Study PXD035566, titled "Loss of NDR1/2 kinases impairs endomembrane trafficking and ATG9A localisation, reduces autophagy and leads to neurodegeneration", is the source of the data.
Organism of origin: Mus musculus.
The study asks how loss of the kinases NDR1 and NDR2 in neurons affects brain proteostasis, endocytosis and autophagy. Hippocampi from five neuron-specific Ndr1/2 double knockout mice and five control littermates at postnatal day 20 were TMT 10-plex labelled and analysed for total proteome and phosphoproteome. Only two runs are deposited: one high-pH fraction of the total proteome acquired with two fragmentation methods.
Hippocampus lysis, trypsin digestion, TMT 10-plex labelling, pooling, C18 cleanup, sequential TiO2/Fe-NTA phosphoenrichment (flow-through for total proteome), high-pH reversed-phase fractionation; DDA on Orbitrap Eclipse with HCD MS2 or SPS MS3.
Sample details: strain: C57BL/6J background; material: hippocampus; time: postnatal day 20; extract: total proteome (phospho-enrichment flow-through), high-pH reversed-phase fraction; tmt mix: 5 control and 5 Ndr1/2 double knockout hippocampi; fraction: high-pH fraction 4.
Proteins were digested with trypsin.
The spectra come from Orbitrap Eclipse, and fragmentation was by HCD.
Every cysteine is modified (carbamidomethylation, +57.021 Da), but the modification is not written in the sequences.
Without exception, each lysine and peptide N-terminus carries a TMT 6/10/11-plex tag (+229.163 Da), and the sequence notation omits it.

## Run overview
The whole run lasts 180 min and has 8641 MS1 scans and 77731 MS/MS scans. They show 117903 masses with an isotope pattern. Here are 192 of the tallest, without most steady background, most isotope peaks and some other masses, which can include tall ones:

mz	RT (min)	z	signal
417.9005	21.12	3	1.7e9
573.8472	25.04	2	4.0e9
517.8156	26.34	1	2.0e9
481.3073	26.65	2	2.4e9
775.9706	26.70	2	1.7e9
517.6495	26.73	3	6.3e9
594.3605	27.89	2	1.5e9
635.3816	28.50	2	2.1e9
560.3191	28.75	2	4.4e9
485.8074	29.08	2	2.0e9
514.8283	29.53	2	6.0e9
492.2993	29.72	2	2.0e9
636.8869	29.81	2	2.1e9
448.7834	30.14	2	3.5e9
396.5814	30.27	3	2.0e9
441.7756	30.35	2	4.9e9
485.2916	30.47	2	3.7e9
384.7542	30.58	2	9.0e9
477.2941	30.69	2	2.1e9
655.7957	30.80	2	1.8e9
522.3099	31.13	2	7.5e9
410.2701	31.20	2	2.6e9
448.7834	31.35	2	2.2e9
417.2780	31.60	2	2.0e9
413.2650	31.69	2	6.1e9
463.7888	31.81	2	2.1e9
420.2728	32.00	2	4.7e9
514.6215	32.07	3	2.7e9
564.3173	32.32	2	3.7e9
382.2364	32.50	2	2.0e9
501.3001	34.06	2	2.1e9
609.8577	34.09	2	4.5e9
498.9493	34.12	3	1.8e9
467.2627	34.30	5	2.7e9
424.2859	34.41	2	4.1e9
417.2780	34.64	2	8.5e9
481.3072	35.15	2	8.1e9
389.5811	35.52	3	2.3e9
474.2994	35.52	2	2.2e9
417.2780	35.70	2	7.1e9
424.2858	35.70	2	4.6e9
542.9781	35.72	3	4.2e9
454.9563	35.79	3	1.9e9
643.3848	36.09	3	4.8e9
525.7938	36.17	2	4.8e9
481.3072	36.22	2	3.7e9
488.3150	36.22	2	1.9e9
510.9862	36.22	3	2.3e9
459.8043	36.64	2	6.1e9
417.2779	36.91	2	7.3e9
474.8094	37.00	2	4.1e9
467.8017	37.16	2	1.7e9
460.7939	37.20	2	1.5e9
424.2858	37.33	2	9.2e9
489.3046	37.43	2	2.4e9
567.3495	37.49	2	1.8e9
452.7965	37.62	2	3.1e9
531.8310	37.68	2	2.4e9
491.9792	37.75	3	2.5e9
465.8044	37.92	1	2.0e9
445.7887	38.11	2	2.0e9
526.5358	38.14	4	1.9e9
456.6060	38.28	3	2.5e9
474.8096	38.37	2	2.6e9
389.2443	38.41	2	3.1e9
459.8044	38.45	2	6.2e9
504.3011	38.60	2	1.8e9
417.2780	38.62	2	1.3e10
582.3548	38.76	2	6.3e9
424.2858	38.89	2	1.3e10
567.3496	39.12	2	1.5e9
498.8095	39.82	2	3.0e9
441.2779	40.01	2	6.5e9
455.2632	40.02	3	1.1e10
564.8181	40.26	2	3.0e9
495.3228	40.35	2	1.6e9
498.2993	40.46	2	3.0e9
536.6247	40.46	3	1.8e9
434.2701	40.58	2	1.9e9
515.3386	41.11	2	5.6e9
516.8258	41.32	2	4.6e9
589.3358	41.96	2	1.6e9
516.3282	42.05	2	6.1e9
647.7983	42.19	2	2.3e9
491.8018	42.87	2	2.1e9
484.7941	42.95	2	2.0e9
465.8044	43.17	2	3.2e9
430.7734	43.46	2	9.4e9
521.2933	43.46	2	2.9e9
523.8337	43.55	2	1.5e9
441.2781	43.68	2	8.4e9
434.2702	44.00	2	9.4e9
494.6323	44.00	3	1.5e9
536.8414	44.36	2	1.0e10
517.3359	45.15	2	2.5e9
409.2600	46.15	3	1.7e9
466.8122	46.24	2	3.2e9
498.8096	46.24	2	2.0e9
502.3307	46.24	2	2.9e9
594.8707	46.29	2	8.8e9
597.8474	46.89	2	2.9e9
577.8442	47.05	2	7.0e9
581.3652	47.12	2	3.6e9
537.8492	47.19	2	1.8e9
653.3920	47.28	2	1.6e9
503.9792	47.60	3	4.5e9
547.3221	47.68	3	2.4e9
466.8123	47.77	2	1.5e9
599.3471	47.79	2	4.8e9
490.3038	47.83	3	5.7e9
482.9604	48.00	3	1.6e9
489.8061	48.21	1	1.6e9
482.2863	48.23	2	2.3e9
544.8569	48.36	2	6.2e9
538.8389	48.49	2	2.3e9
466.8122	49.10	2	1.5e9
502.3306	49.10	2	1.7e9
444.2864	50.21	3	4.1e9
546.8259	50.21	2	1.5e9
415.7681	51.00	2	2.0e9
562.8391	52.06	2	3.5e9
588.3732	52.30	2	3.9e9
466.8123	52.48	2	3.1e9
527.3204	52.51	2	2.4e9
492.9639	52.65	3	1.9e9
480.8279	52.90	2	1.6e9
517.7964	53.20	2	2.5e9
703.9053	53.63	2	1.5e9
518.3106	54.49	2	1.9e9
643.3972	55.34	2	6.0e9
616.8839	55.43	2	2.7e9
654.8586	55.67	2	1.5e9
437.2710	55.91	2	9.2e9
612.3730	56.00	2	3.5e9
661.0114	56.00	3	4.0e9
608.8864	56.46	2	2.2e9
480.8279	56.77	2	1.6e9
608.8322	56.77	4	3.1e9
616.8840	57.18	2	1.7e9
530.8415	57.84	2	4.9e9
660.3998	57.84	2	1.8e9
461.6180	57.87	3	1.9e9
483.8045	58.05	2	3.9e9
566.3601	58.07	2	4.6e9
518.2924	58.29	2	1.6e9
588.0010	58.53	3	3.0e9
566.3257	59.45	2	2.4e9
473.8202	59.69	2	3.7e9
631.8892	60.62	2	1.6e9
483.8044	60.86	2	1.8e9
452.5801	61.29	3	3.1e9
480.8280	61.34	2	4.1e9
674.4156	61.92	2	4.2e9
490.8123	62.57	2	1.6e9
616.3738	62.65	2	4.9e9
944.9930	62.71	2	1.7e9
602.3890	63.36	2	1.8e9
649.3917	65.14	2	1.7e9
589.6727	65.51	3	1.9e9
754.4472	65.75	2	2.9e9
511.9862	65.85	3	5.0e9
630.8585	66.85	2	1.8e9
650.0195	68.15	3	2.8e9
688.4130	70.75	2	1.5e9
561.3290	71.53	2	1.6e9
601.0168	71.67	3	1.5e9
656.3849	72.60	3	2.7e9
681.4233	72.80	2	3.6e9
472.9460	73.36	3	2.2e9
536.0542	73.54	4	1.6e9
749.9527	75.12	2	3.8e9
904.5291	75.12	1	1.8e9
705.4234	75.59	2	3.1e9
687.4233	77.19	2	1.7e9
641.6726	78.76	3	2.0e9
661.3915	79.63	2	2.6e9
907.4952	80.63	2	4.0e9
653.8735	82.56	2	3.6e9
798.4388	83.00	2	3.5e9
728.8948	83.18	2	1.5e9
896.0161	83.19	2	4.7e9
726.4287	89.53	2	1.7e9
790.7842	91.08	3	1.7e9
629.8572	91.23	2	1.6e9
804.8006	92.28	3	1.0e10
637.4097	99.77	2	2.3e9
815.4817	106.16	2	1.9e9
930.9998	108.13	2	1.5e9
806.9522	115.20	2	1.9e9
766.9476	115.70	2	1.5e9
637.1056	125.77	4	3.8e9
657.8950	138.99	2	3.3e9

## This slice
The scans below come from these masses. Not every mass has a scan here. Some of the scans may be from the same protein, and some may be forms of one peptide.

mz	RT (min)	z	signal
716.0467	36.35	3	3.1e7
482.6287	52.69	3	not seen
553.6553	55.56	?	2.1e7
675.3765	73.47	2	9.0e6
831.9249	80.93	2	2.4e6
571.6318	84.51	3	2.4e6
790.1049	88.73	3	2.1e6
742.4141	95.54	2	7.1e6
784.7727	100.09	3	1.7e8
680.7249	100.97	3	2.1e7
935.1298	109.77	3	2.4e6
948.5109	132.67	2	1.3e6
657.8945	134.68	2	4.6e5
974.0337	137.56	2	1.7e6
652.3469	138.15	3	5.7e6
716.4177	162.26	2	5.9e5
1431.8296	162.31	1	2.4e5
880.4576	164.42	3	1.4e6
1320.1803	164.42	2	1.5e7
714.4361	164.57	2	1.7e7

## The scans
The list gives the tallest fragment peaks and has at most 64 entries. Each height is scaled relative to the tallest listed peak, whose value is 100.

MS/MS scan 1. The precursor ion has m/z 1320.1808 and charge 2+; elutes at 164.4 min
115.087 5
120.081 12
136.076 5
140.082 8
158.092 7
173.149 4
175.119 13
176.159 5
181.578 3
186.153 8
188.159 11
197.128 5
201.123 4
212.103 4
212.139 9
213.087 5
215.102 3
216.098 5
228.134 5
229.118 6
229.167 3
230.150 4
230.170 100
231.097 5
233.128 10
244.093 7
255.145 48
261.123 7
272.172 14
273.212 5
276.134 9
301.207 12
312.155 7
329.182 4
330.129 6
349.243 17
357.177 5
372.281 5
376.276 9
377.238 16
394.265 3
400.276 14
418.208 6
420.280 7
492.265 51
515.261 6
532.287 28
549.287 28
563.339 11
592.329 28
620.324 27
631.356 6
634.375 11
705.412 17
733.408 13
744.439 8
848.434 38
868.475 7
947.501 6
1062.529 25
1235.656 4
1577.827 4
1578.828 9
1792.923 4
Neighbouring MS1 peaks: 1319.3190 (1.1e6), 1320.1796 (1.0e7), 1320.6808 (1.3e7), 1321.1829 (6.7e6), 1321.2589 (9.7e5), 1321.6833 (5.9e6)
Leading candidate: FDGALN(+0.98)VDLTEFQTNLVPYPR
Estimated confidence: very high, 99%
Source protein: Tubulin alpha-1A chain (Tuba1a, P68369) (or a close relative)
Fragment matches: 120.081 immonium F; 136.076 immonium Y; 158.092 y1-NH3; 175.119 y1; 197.128 int VP; 201.123 int LN(+0.98)-CO; 213.087 int TE-H2O; 215.102 int N(+0.98)V; 216.098 int TN; 228.134 int NL; 229.118 int LN(+0.98); 230.170 intact tag; 231.097 int TE; 233.128 int PY-CO; 244.093 int DGA; 255.145 y2-NH3; 261.123 int PY; 272.172 y2; 276.134 int FQ; 329.182 int TNL; 330.129 int N(+0.98)VD; 349.243 a1; 357.177 int DGAL; 377.238 b1; 418.208 y3-NH3; 492.265 b2; 515.261 y4-NH3; 532.287 y4; 549.287 b3; 592.329 a4; 620.324 b4; 631.356 y5; 705.412 a5; 733.408 b5; 744.439 y6; 848.434 b6; 947.501 b7; 1062.529 b8; 1577.827 y13

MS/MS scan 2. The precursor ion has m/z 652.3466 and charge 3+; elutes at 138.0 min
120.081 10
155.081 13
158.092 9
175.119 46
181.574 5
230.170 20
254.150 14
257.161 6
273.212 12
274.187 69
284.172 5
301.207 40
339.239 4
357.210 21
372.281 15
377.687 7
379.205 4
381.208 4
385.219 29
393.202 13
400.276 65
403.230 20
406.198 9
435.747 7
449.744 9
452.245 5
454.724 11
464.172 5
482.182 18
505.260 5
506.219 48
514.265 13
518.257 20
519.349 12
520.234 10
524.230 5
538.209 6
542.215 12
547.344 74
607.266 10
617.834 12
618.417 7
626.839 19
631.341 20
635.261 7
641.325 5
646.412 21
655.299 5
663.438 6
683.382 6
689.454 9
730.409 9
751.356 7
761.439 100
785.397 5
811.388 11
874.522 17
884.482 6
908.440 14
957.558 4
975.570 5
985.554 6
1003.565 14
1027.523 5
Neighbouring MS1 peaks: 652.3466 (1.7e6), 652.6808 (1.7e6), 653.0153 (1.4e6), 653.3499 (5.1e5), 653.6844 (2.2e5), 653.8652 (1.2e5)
Leading candidate: AVFVDLEPTVIDEVR plus an aluminium ion in place of three protons (+23.958 Da), site not determined
Estimated confidence: high, 90%
Source protein: Tubulin alpha-1A chain (Tuba1a, P68369) (or a close relative)
Fragment matches: 120.081 immonium F; 158.092 y1-NH3; 175.119 y1; 230.170 intact tag; 257.161 y2-NH3; 273.212 a1; 274.187 y2; 301.207 b1; 372.281 a2; 385.219 y3-H2O; 400.276 b2; 403.230 y3; 518.257 y4; 519.349 a3; 547.344 b3; 618.417 a4; 631.341 y5; 646.412 b4; 730.409 y6; 785.397 b5; 1027.523 b7

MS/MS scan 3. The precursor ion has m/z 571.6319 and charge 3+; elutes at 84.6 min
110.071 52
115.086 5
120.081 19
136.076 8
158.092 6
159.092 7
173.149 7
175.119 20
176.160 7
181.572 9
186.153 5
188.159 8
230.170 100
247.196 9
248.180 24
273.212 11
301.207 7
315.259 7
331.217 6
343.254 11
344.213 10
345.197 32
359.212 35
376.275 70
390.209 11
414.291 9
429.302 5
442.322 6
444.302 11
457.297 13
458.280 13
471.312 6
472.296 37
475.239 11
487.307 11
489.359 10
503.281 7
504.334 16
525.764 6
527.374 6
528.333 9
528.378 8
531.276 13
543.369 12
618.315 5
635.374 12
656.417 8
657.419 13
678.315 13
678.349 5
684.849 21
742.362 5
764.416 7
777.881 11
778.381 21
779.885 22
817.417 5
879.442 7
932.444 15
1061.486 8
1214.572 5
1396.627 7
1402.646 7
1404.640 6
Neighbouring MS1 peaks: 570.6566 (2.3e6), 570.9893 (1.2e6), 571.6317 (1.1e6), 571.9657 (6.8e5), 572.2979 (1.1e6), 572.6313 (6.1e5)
Leading candidate: DWFRDEMQK
Estimated confidence: very high, 99%
Source protein: Eukaryotic translation initiation factor 5B (Eif5b, Q05D44)
Fragment matches: 120.081 immonium F; 159.092 immonium W; 230.170 intact tag; 345.197 b1; 376.275 y1; 475.239 b5^2; 487.307 y2-NH3; 503.281 a2; 504.334 y2; 531.276 b2; 635.374 y3; 678.349 b3; 684.849 y8^2; 764.416 y4; 817.417 b4-NH3; 879.442 y5; 932.444 b5-NH3; 1061.486 b6-NH3

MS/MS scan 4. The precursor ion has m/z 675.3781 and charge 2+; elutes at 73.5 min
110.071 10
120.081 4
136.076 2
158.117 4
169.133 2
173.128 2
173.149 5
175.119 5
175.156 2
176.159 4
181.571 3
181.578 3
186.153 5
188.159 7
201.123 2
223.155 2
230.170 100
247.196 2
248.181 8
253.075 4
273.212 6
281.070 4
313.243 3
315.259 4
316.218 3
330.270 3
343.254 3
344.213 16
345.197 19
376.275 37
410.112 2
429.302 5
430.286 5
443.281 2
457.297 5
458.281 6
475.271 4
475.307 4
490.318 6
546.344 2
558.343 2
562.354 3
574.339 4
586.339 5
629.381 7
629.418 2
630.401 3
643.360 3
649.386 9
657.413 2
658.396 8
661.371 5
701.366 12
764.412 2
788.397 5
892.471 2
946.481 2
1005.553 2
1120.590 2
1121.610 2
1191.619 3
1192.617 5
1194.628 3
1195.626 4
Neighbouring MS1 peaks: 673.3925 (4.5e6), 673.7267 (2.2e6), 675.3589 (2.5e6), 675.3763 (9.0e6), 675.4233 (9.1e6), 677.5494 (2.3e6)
Leading candidate: DIQDSWK
Estimated confidence: very high, 99%
Source protein: Alpha-N-acetylgalactosaminidase (Naga, Q9QWR8)
Fragment matches: 230.170 intact tag; 345.197 b1; 376.275 y1; 430.286 a2; 458.281 b2; 558.343 a3; 562.354 y2; 586.339 b3; 649.386 y3; 701.366 b4; 764.412 y4; 788.397 b5; 892.471 y5; 1005.553 y6

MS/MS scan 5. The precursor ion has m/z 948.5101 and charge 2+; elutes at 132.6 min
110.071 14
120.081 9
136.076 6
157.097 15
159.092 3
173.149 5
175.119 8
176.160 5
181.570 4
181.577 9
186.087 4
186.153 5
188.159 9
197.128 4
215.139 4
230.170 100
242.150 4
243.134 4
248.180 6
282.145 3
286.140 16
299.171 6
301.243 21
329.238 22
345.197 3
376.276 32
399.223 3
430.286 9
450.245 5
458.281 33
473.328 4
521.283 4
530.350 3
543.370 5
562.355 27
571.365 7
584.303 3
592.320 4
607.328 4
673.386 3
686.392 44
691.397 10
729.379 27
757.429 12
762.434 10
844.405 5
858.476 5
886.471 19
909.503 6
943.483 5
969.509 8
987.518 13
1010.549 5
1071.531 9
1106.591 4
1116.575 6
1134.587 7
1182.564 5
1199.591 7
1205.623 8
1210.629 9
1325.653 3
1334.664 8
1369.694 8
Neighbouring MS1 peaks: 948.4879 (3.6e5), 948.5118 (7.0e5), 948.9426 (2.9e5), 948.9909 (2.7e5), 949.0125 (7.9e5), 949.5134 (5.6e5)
Leading candidate: VELDAETFAEWK
Estimated confidence: very high, 99%
Source protein: Alpha-N-acetylgalactosaminidase (Naga, Q9QWR8)
Fragment matches: 120.081 immonium F; 159.092 immonium W; 215.139 int EL-CO; 230.170 intact tag; 243.134 int EL; 301.243 a1; 329.238 b1; 376.276 y1; 430.286 a2; 458.281 b2; 543.370 a3; 562.355 y2; 571.365 b3; 673.386 y3-H2O; 686.392 b4; 691.397 y3; 757.429 b5; 762.434 y4; 858.476 a6; 886.471 b6; 909.503 y5; 969.509 b7-H2O; 987.518 b7; 1010.549 y6; 1106.591 a8; 1116.575 b8-H2O; 1134.587 b8; 1205.623 b9; 1210.629 y8; 1325.653 y9; 1334.664 b10

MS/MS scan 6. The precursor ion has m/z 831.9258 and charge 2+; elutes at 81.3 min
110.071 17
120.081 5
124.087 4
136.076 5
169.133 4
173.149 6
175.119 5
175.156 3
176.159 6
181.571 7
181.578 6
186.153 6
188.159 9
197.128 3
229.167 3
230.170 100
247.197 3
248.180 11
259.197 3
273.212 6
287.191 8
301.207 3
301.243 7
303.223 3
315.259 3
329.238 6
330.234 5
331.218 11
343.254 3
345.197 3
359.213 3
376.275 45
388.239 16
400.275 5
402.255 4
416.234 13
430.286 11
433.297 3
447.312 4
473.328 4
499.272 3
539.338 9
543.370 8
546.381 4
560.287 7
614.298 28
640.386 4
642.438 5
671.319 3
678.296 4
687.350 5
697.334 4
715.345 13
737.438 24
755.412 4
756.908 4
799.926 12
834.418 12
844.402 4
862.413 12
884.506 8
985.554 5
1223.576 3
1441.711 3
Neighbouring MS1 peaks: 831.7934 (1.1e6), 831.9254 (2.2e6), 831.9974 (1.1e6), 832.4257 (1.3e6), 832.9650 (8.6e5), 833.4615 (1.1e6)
Leading candidate: no reliable match

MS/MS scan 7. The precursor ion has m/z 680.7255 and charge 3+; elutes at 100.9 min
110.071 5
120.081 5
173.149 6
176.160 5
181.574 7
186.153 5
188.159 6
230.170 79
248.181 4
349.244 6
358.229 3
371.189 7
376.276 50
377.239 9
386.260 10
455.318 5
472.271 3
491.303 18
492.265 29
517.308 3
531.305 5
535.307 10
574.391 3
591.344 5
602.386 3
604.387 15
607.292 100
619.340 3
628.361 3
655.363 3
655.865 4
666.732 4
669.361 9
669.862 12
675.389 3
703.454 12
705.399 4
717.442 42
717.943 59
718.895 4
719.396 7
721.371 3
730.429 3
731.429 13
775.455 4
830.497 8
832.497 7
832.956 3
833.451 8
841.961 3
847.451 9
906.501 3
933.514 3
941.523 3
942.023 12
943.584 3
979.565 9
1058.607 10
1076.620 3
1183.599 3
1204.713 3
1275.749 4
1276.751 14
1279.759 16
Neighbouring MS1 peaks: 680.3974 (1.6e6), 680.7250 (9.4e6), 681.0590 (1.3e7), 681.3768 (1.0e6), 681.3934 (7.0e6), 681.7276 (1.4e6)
Leading candidate: FDDPKFEVIDK
Estimated confidence: very high, 99%
Source protein: ATP synthase peripheral stalk subunit F6, mitochondrial (Atp5pf, P97450)
Fragment matches: 120.081 immonium F; 230.170 intact tag; 349.244 a1; 376.276 y1; 377.239 b1; 455.318 int PK; 491.303 y2; 492.265 b2; 531.305 b5^2; 602.386 int PKF; 604.387 y3; 607.292 b3; 669.361 b7^2; 669.862 b7^2+i; 703.454 y4; 717.442 y8^2; 717.943 y8^2+i; 718.895 b8^2; 719.396 b8^2+i; 731.429 int PKFE; 830.497 int PKFEV; 832.497 y5; 832.956 b10^2; 943.584 int PKFEVI; 979.565 y6

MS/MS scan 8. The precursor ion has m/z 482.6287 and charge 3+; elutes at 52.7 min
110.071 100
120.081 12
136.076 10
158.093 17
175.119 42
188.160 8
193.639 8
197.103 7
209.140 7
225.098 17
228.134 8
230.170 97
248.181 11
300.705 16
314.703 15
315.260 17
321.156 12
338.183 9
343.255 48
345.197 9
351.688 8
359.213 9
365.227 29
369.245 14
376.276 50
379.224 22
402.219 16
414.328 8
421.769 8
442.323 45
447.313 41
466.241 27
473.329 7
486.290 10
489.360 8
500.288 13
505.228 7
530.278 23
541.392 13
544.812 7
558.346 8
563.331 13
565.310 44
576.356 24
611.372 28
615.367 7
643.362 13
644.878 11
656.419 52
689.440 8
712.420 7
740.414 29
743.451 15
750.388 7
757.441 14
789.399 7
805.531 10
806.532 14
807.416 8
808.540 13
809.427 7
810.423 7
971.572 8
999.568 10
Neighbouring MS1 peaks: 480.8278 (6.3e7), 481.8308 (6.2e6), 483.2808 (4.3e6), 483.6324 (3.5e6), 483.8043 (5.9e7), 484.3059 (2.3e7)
Leading candidate: RLEELEAK
Estimated confidence: very high, 99%
Source protein: Eukaryotic translation initiation factor 5B (Eif5b, Q05D44)
Fragment matches: 193.639 b1^2; 230.170 intact tag; 314.703 b3^2; 376.276 y1; 379.224 b4^2; 447.313 y2; 500.288 b6^2; 558.346 y3-H2O; 576.356 y3; 611.372 b3-NH3; 689.440 y4; 740.414 b4-NH3; 757.441 b4; 971.572 a6; 999.568 b6

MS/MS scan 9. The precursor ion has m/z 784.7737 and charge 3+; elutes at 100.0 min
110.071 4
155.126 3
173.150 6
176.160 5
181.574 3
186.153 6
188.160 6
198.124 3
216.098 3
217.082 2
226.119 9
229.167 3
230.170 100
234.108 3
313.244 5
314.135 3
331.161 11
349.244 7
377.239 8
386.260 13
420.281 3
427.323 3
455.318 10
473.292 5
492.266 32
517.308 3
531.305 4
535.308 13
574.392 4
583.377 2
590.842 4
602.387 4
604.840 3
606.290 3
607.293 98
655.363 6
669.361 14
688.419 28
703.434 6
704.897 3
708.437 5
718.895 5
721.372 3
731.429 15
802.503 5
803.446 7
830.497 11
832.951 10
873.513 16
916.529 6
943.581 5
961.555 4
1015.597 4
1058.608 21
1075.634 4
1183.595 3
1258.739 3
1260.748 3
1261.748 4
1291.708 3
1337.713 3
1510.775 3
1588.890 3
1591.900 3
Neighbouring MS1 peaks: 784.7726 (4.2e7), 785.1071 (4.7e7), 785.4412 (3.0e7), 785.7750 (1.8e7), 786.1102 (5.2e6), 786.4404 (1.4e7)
Compared with scan 7, the neutral mass is about 312.14 Da heavier. Recurring here: scan 7's b1, b2, b3, b5^2, b7^2, b8^2 and b10^2. Moved by the same mass: scan 7's y1 to 688.419 (y4 here), y2 to 803.446 (y5 here), y3 to 916.529 (y6 here), y4 to 1015.597 (y7 here), y6 to 1291.708 (y9 here).
Leading candidate: FDDPKFEVIDKPQS
Estimated confidence: very high, 99%
Source protein: ATP synthase peripheral stalk subunit F6, mitochondrial (Atp5pf, P97450)
Fragment matches: 198.124 int PQ-CO; 216.098 y2-H2O; 217.082 y2-NH3; 226.119 int PQ; 230.170 intact tag; 234.108 y2; 314.135 y3-NH3; 331.161 y3; 349.244 a1; 377.239 b1; 427.323 int PK-CO; 455.318 int PK; 473.292 int DK; 492.266 b2; 531.305 b5^2; 583.377 int KPQ; 602.387 int PKF; 604.840 b6^2; 607.293 b3; 669.361 b7^2; 688.419 y4; 718.895 b8^2; 731.429 int PKFE; 803.446 y5; 830.497 int PKFEV; 832.951 b10^2; 873.513 y11^2; 916.529 y6; 943.581 int PKFEVI; 1015.597 y7; 1291.708 y9; 1337.713 b7

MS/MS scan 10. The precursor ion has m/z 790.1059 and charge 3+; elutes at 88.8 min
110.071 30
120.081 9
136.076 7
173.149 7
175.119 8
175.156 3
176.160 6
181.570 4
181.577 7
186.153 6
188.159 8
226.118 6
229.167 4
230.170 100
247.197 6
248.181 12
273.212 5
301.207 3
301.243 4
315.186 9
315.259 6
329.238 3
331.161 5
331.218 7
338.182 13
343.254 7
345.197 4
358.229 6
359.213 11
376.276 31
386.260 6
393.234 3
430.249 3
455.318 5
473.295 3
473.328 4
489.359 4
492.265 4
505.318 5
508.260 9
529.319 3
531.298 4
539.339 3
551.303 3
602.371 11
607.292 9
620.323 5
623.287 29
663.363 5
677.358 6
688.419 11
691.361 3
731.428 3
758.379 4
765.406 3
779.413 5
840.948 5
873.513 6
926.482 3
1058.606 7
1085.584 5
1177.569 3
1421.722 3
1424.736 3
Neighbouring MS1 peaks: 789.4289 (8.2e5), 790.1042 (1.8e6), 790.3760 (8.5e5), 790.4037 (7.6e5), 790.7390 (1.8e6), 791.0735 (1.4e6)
Leading candidate: not identified

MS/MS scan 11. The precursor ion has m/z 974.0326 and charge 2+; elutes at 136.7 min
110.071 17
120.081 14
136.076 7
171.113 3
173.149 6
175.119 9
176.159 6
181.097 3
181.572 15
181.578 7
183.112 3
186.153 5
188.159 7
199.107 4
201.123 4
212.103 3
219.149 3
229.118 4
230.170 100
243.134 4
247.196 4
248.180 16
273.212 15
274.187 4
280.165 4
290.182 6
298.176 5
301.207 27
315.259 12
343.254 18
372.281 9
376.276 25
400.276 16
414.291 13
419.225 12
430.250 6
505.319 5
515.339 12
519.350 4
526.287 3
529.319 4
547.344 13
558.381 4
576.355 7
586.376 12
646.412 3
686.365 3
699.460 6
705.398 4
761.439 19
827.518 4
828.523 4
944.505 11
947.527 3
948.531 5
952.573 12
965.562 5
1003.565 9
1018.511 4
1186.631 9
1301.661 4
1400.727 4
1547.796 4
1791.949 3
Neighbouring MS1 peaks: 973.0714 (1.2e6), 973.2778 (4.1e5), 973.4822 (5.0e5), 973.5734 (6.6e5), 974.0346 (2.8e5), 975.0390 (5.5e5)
Leading candidate: no confident match

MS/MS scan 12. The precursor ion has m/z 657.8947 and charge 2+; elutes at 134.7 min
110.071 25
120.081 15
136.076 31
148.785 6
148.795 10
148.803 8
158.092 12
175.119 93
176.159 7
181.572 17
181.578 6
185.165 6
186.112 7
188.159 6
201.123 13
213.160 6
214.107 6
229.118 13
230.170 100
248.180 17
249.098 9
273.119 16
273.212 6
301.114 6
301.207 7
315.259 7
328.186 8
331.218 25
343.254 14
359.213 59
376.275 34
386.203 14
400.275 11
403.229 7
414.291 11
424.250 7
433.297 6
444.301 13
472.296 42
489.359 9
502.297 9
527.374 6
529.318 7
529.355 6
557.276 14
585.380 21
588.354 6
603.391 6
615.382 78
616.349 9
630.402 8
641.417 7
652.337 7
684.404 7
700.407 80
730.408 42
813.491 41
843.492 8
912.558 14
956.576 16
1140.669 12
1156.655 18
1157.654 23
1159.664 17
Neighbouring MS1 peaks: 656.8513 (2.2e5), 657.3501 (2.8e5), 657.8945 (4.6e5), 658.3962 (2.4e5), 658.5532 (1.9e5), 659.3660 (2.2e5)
Leading candidate: EIIDLVLDR
Estimated confidence: very high, 99%
Source protein: Tubulin alpha-1A chain (Tuba1a, P68369) (or a close relative)
Fragment matches: 158.092 y1-NH3; 175.119 y1; 185.165 int LV-CO; 201.123 int ID-CO; 213.160 int LV; 229.118 int ID; 230.170 intact tag; 273.119 y2-NH3; 328.186 int DLV; 331.218 a1; 359.213 b1; 386.203 y3-NH3; 403.229 y3; 444.301 a2; 472.296 b2; 502.297 y4; 585.380 b3; 615.382 y5; 700.407 b4; 730.408 y6; 813.491 b5; 843.492 y7; 912.558 b6; 956.576 y8; 1140.669 b8

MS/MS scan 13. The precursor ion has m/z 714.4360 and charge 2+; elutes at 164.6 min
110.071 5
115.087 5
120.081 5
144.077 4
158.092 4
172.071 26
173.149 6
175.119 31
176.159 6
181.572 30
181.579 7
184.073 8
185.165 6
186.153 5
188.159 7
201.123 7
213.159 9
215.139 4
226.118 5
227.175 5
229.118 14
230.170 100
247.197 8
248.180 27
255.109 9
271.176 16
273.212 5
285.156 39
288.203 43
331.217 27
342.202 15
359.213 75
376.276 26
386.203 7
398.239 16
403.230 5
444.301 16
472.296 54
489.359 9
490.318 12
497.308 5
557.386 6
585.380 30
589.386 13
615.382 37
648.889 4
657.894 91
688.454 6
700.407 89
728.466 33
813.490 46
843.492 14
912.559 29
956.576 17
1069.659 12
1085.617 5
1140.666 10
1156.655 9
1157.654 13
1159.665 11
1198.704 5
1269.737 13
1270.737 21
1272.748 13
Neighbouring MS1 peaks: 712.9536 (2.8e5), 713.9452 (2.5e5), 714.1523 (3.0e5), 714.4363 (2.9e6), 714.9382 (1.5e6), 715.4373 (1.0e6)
Relative to scan 12, this peptide measures about 113.08 Da heavier. The peaks in common include that scan's b1, b2, b3, b4, b5, b6 and b8. Shifted by that mass: scan 12's y1 to 288.203 (y2 here), y4 to 615.382 (y5 here), y5 to 728.466 (y6 here), y6 to 843.492 (y7 here), y7 to 956.576 (y8 here).
Leading candidate: EIIDLVLDRI
Estimated confidence: very high, 99%
Source protein: Tubulin alpha-1A chain (Tuba1a, P68369) (or a close relative)
Fragment matches: 185.165 int LV-CO; 201.123 int ID-CO; 213.159 int LV; 227.175 int II; 229.118 int ID; 230.170 intact tag; 271.176 y2-NH3; 288.203 y2; 331.217 a1; 342.202 int IID; 359.213 b1; 386.203 y3-NH3; 403.230 y3; 444.301 a2; 472.296 b2; 557.386 a3; 585.380 b3; 615.382 y5; 648.889 b9^2; 700.407 b4; 728.466 y6; 813.490 b5; 843.492 y7; 912.559 b6; 956.576 y8; 1069.659 y9; 1140.666 b8

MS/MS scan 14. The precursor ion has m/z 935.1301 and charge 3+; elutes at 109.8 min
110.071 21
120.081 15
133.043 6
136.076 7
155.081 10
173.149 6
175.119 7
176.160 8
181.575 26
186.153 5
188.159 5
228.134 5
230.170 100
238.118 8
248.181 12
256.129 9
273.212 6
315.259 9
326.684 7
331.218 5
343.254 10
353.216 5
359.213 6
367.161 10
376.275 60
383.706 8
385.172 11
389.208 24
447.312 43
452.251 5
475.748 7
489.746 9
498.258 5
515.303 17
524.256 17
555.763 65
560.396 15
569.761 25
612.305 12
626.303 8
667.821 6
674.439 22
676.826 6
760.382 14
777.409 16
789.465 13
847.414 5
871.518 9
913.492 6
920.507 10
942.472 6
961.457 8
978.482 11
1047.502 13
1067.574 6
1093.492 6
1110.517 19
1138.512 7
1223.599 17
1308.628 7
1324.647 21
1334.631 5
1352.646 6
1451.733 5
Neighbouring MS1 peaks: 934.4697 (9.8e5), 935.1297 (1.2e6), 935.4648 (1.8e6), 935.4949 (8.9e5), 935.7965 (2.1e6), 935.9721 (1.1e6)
Leading candidate: ERFDSNCITPGTEFMDNLAK
Estimated confidence: very high, 99%
Source protein: 5'-3' exoribonuclease 2 (Xrn2, Q9DBR1)
Fragment matches: 120.081 immonium F; 133.043 immonium C(cam); 155.081 int PG; 228.134 int NL; 230.170 intact tag; 238.118 int TPG-H2O; 256.129 int TPG; 331.218 a1; 359.213 b1; 376.275 y1; 385.172 int PGTE; 389.208 b4^2; 447.312 y2; 489.746 b6^2; 560.396 y3; 569.761 b7^2; 626.303 b8^2; 667.821 b9-H2O^2; 674.439 y4; 676.826 b9^2; 760.382 b4-NH3; 777.409 b4; 789.465 y5; 847.414 b5-NH3; 920.507 y6; 961.457 b6-NH3; 978.482 b6; 1067.574 y7; 1110.517 a7; 1138.512 b7; 1324.647 a9; 1334.631 b9-H2O; 1352.646 b9; 1451.733 y11

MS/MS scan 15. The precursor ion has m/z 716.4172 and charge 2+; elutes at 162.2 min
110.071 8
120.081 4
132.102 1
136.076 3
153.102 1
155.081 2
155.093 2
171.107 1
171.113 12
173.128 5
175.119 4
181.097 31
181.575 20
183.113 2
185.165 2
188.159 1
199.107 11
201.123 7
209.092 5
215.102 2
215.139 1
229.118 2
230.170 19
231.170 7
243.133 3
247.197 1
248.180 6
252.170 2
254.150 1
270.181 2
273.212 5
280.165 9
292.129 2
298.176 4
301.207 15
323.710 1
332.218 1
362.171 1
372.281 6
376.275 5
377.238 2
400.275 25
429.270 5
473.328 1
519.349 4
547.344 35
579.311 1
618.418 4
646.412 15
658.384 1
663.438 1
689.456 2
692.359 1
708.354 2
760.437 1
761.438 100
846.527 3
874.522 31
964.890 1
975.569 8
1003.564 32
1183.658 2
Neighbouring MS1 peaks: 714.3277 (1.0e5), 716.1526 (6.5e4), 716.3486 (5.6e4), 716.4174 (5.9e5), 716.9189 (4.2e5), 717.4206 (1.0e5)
Relative to scan 2, the neutral mass is about 523.20 Da lighter. The peaks in common include that scan's b1, b2, b3 and b4.
Leading candidate: AVFVDLEPTVI
Estimated confidence: very high, 99%
Source protein: Tubulin alpha-1A chain (Tuba1a, P68369) (or a close relative)
Fragment matches: 120.081 immonium F; 132.102 y1; 171.113 int PT-CO; 173.128 int TV-CO; 181.097 int PT-H2O; 183.113 int TV-H2O; 199.107 int PT; 201.123 int TV; 215.102 int VD; 215.139 int LE-CO; 229.118 int DL; 230.170 intact tag; 231.170 y2; 243.133 int LE; 273.212 a1; 280.165 int PTV-H2O; 298.176 int PTV; 301.207 b1; 332.218 y3; 362.171 int FVD; 372.281 a2; 400.275 b2; 429.270 y4; 519.349 a3; 547.344 b3; 618.418 a4; 646.412 b4; 761.438 b5; 846.527 a6; 874.522 b6; 975.569 a7; 1003.564 b7; 1183.658 b9-H2O

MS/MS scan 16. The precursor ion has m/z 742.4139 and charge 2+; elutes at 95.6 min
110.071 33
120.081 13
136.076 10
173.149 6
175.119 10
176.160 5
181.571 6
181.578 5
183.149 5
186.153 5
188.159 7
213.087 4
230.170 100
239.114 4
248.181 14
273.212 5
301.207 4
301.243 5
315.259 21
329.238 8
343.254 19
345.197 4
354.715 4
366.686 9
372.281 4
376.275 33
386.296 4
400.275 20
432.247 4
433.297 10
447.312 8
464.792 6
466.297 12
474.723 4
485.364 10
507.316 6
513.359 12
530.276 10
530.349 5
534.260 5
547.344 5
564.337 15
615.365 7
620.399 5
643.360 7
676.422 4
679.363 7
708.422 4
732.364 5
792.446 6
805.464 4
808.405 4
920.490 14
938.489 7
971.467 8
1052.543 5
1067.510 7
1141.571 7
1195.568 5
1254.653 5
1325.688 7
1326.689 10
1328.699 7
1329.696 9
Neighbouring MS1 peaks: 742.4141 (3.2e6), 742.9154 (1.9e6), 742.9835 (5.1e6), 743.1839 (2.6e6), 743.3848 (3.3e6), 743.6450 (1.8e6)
Leading candidate: LGIYEDMGK
Estimated confidence: very high, 99%
Source protein: Alpha-N-acetylgalactosaminidase (Naga, Q9QWR8)
Fragment matches: 136.076 immonium Y; 230.170 intact tag; 315.259 a1; 343.254 b1; 372.281 a2; 376.275 y1; 400.275 b2; 433.297 y2; 485.364 a3; 513.359 b3; 564.337 y3; 676.422 b4; 679.363 y4; 805.464 b5; 808.405 y5; 920.490 b6; 971.467 y6; 1141.571 y8

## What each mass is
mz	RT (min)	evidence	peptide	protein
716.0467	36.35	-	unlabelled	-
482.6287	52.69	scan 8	RLEELEAK	Eif5b
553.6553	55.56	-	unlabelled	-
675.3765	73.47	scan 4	DIQDSWK	Naga
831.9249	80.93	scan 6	unlabelled	-
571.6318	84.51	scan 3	DWFRDEMQK	Eif5b
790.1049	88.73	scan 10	unlabelled	-
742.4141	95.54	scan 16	LGIYEDMGK	Naga
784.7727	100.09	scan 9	FDDPKFEVIDKPQS	Atp5pf
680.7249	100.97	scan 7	FDDPKFEVIDK	Atp5pf
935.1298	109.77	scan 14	ERFDSNCITPGTEFMDNLAK	Xrn2
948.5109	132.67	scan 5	VELDAETFAEWK	Naga
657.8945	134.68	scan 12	EIIDLVLDR	Tuba1a (or a close relative)
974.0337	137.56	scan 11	unlabelled	-
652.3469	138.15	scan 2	AVFVDLEPTVIDEVR with an aluminium ion in place of three protons (+23.958 Da) (unlocalised)	Tuba1a (or a close relative)
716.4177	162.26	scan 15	AVFVDLEPTVI	Tuba1a (or a close relative)
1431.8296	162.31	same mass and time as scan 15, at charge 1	AVFVDLEPTVI	Tuba1a (or a close relative)
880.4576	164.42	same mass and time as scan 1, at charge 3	FDGALN(+0.98)VDLTEFQTNLVPYPR	Tuba1a (or a close relative)
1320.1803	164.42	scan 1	FDGALN(+0.98)VDLTEFQTNLVPYPR	Tuba1a (or a close relative)
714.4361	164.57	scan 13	EIIDLVLDRI	Tuba1a (or a close relative)

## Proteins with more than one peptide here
- Scans 1, 2, 12, 13 and 15: 5 peptides of Tubulin alpha-1A chain (Tuba1a, P68369). These scans cover residues 65-79, 113-122 and 244-264 of its 451 residues. Each could also come from a close relative.
- Scans 3 and 8: 2 peptides of Eukaryotic translation initiation factor 5B (Eif5b, Q05D44). These scans cover residues 367-374 and 1192-1200 of its 1216 residues.
- Scans 4, 5 and 16: 3 peptides of Alpha-N-acetylgalactosaminidase (Naga, Q9QWR8). These scans cover residues 116-124, 138-149 and 217-223 of its 415 residues.
- Scans 7 and 9: 2 peptides of ATP synthase peripheral stalk subunit F6, mitochondrial (Atp5pf, P97450). These scans cover residues 95-108 of its 108 residues.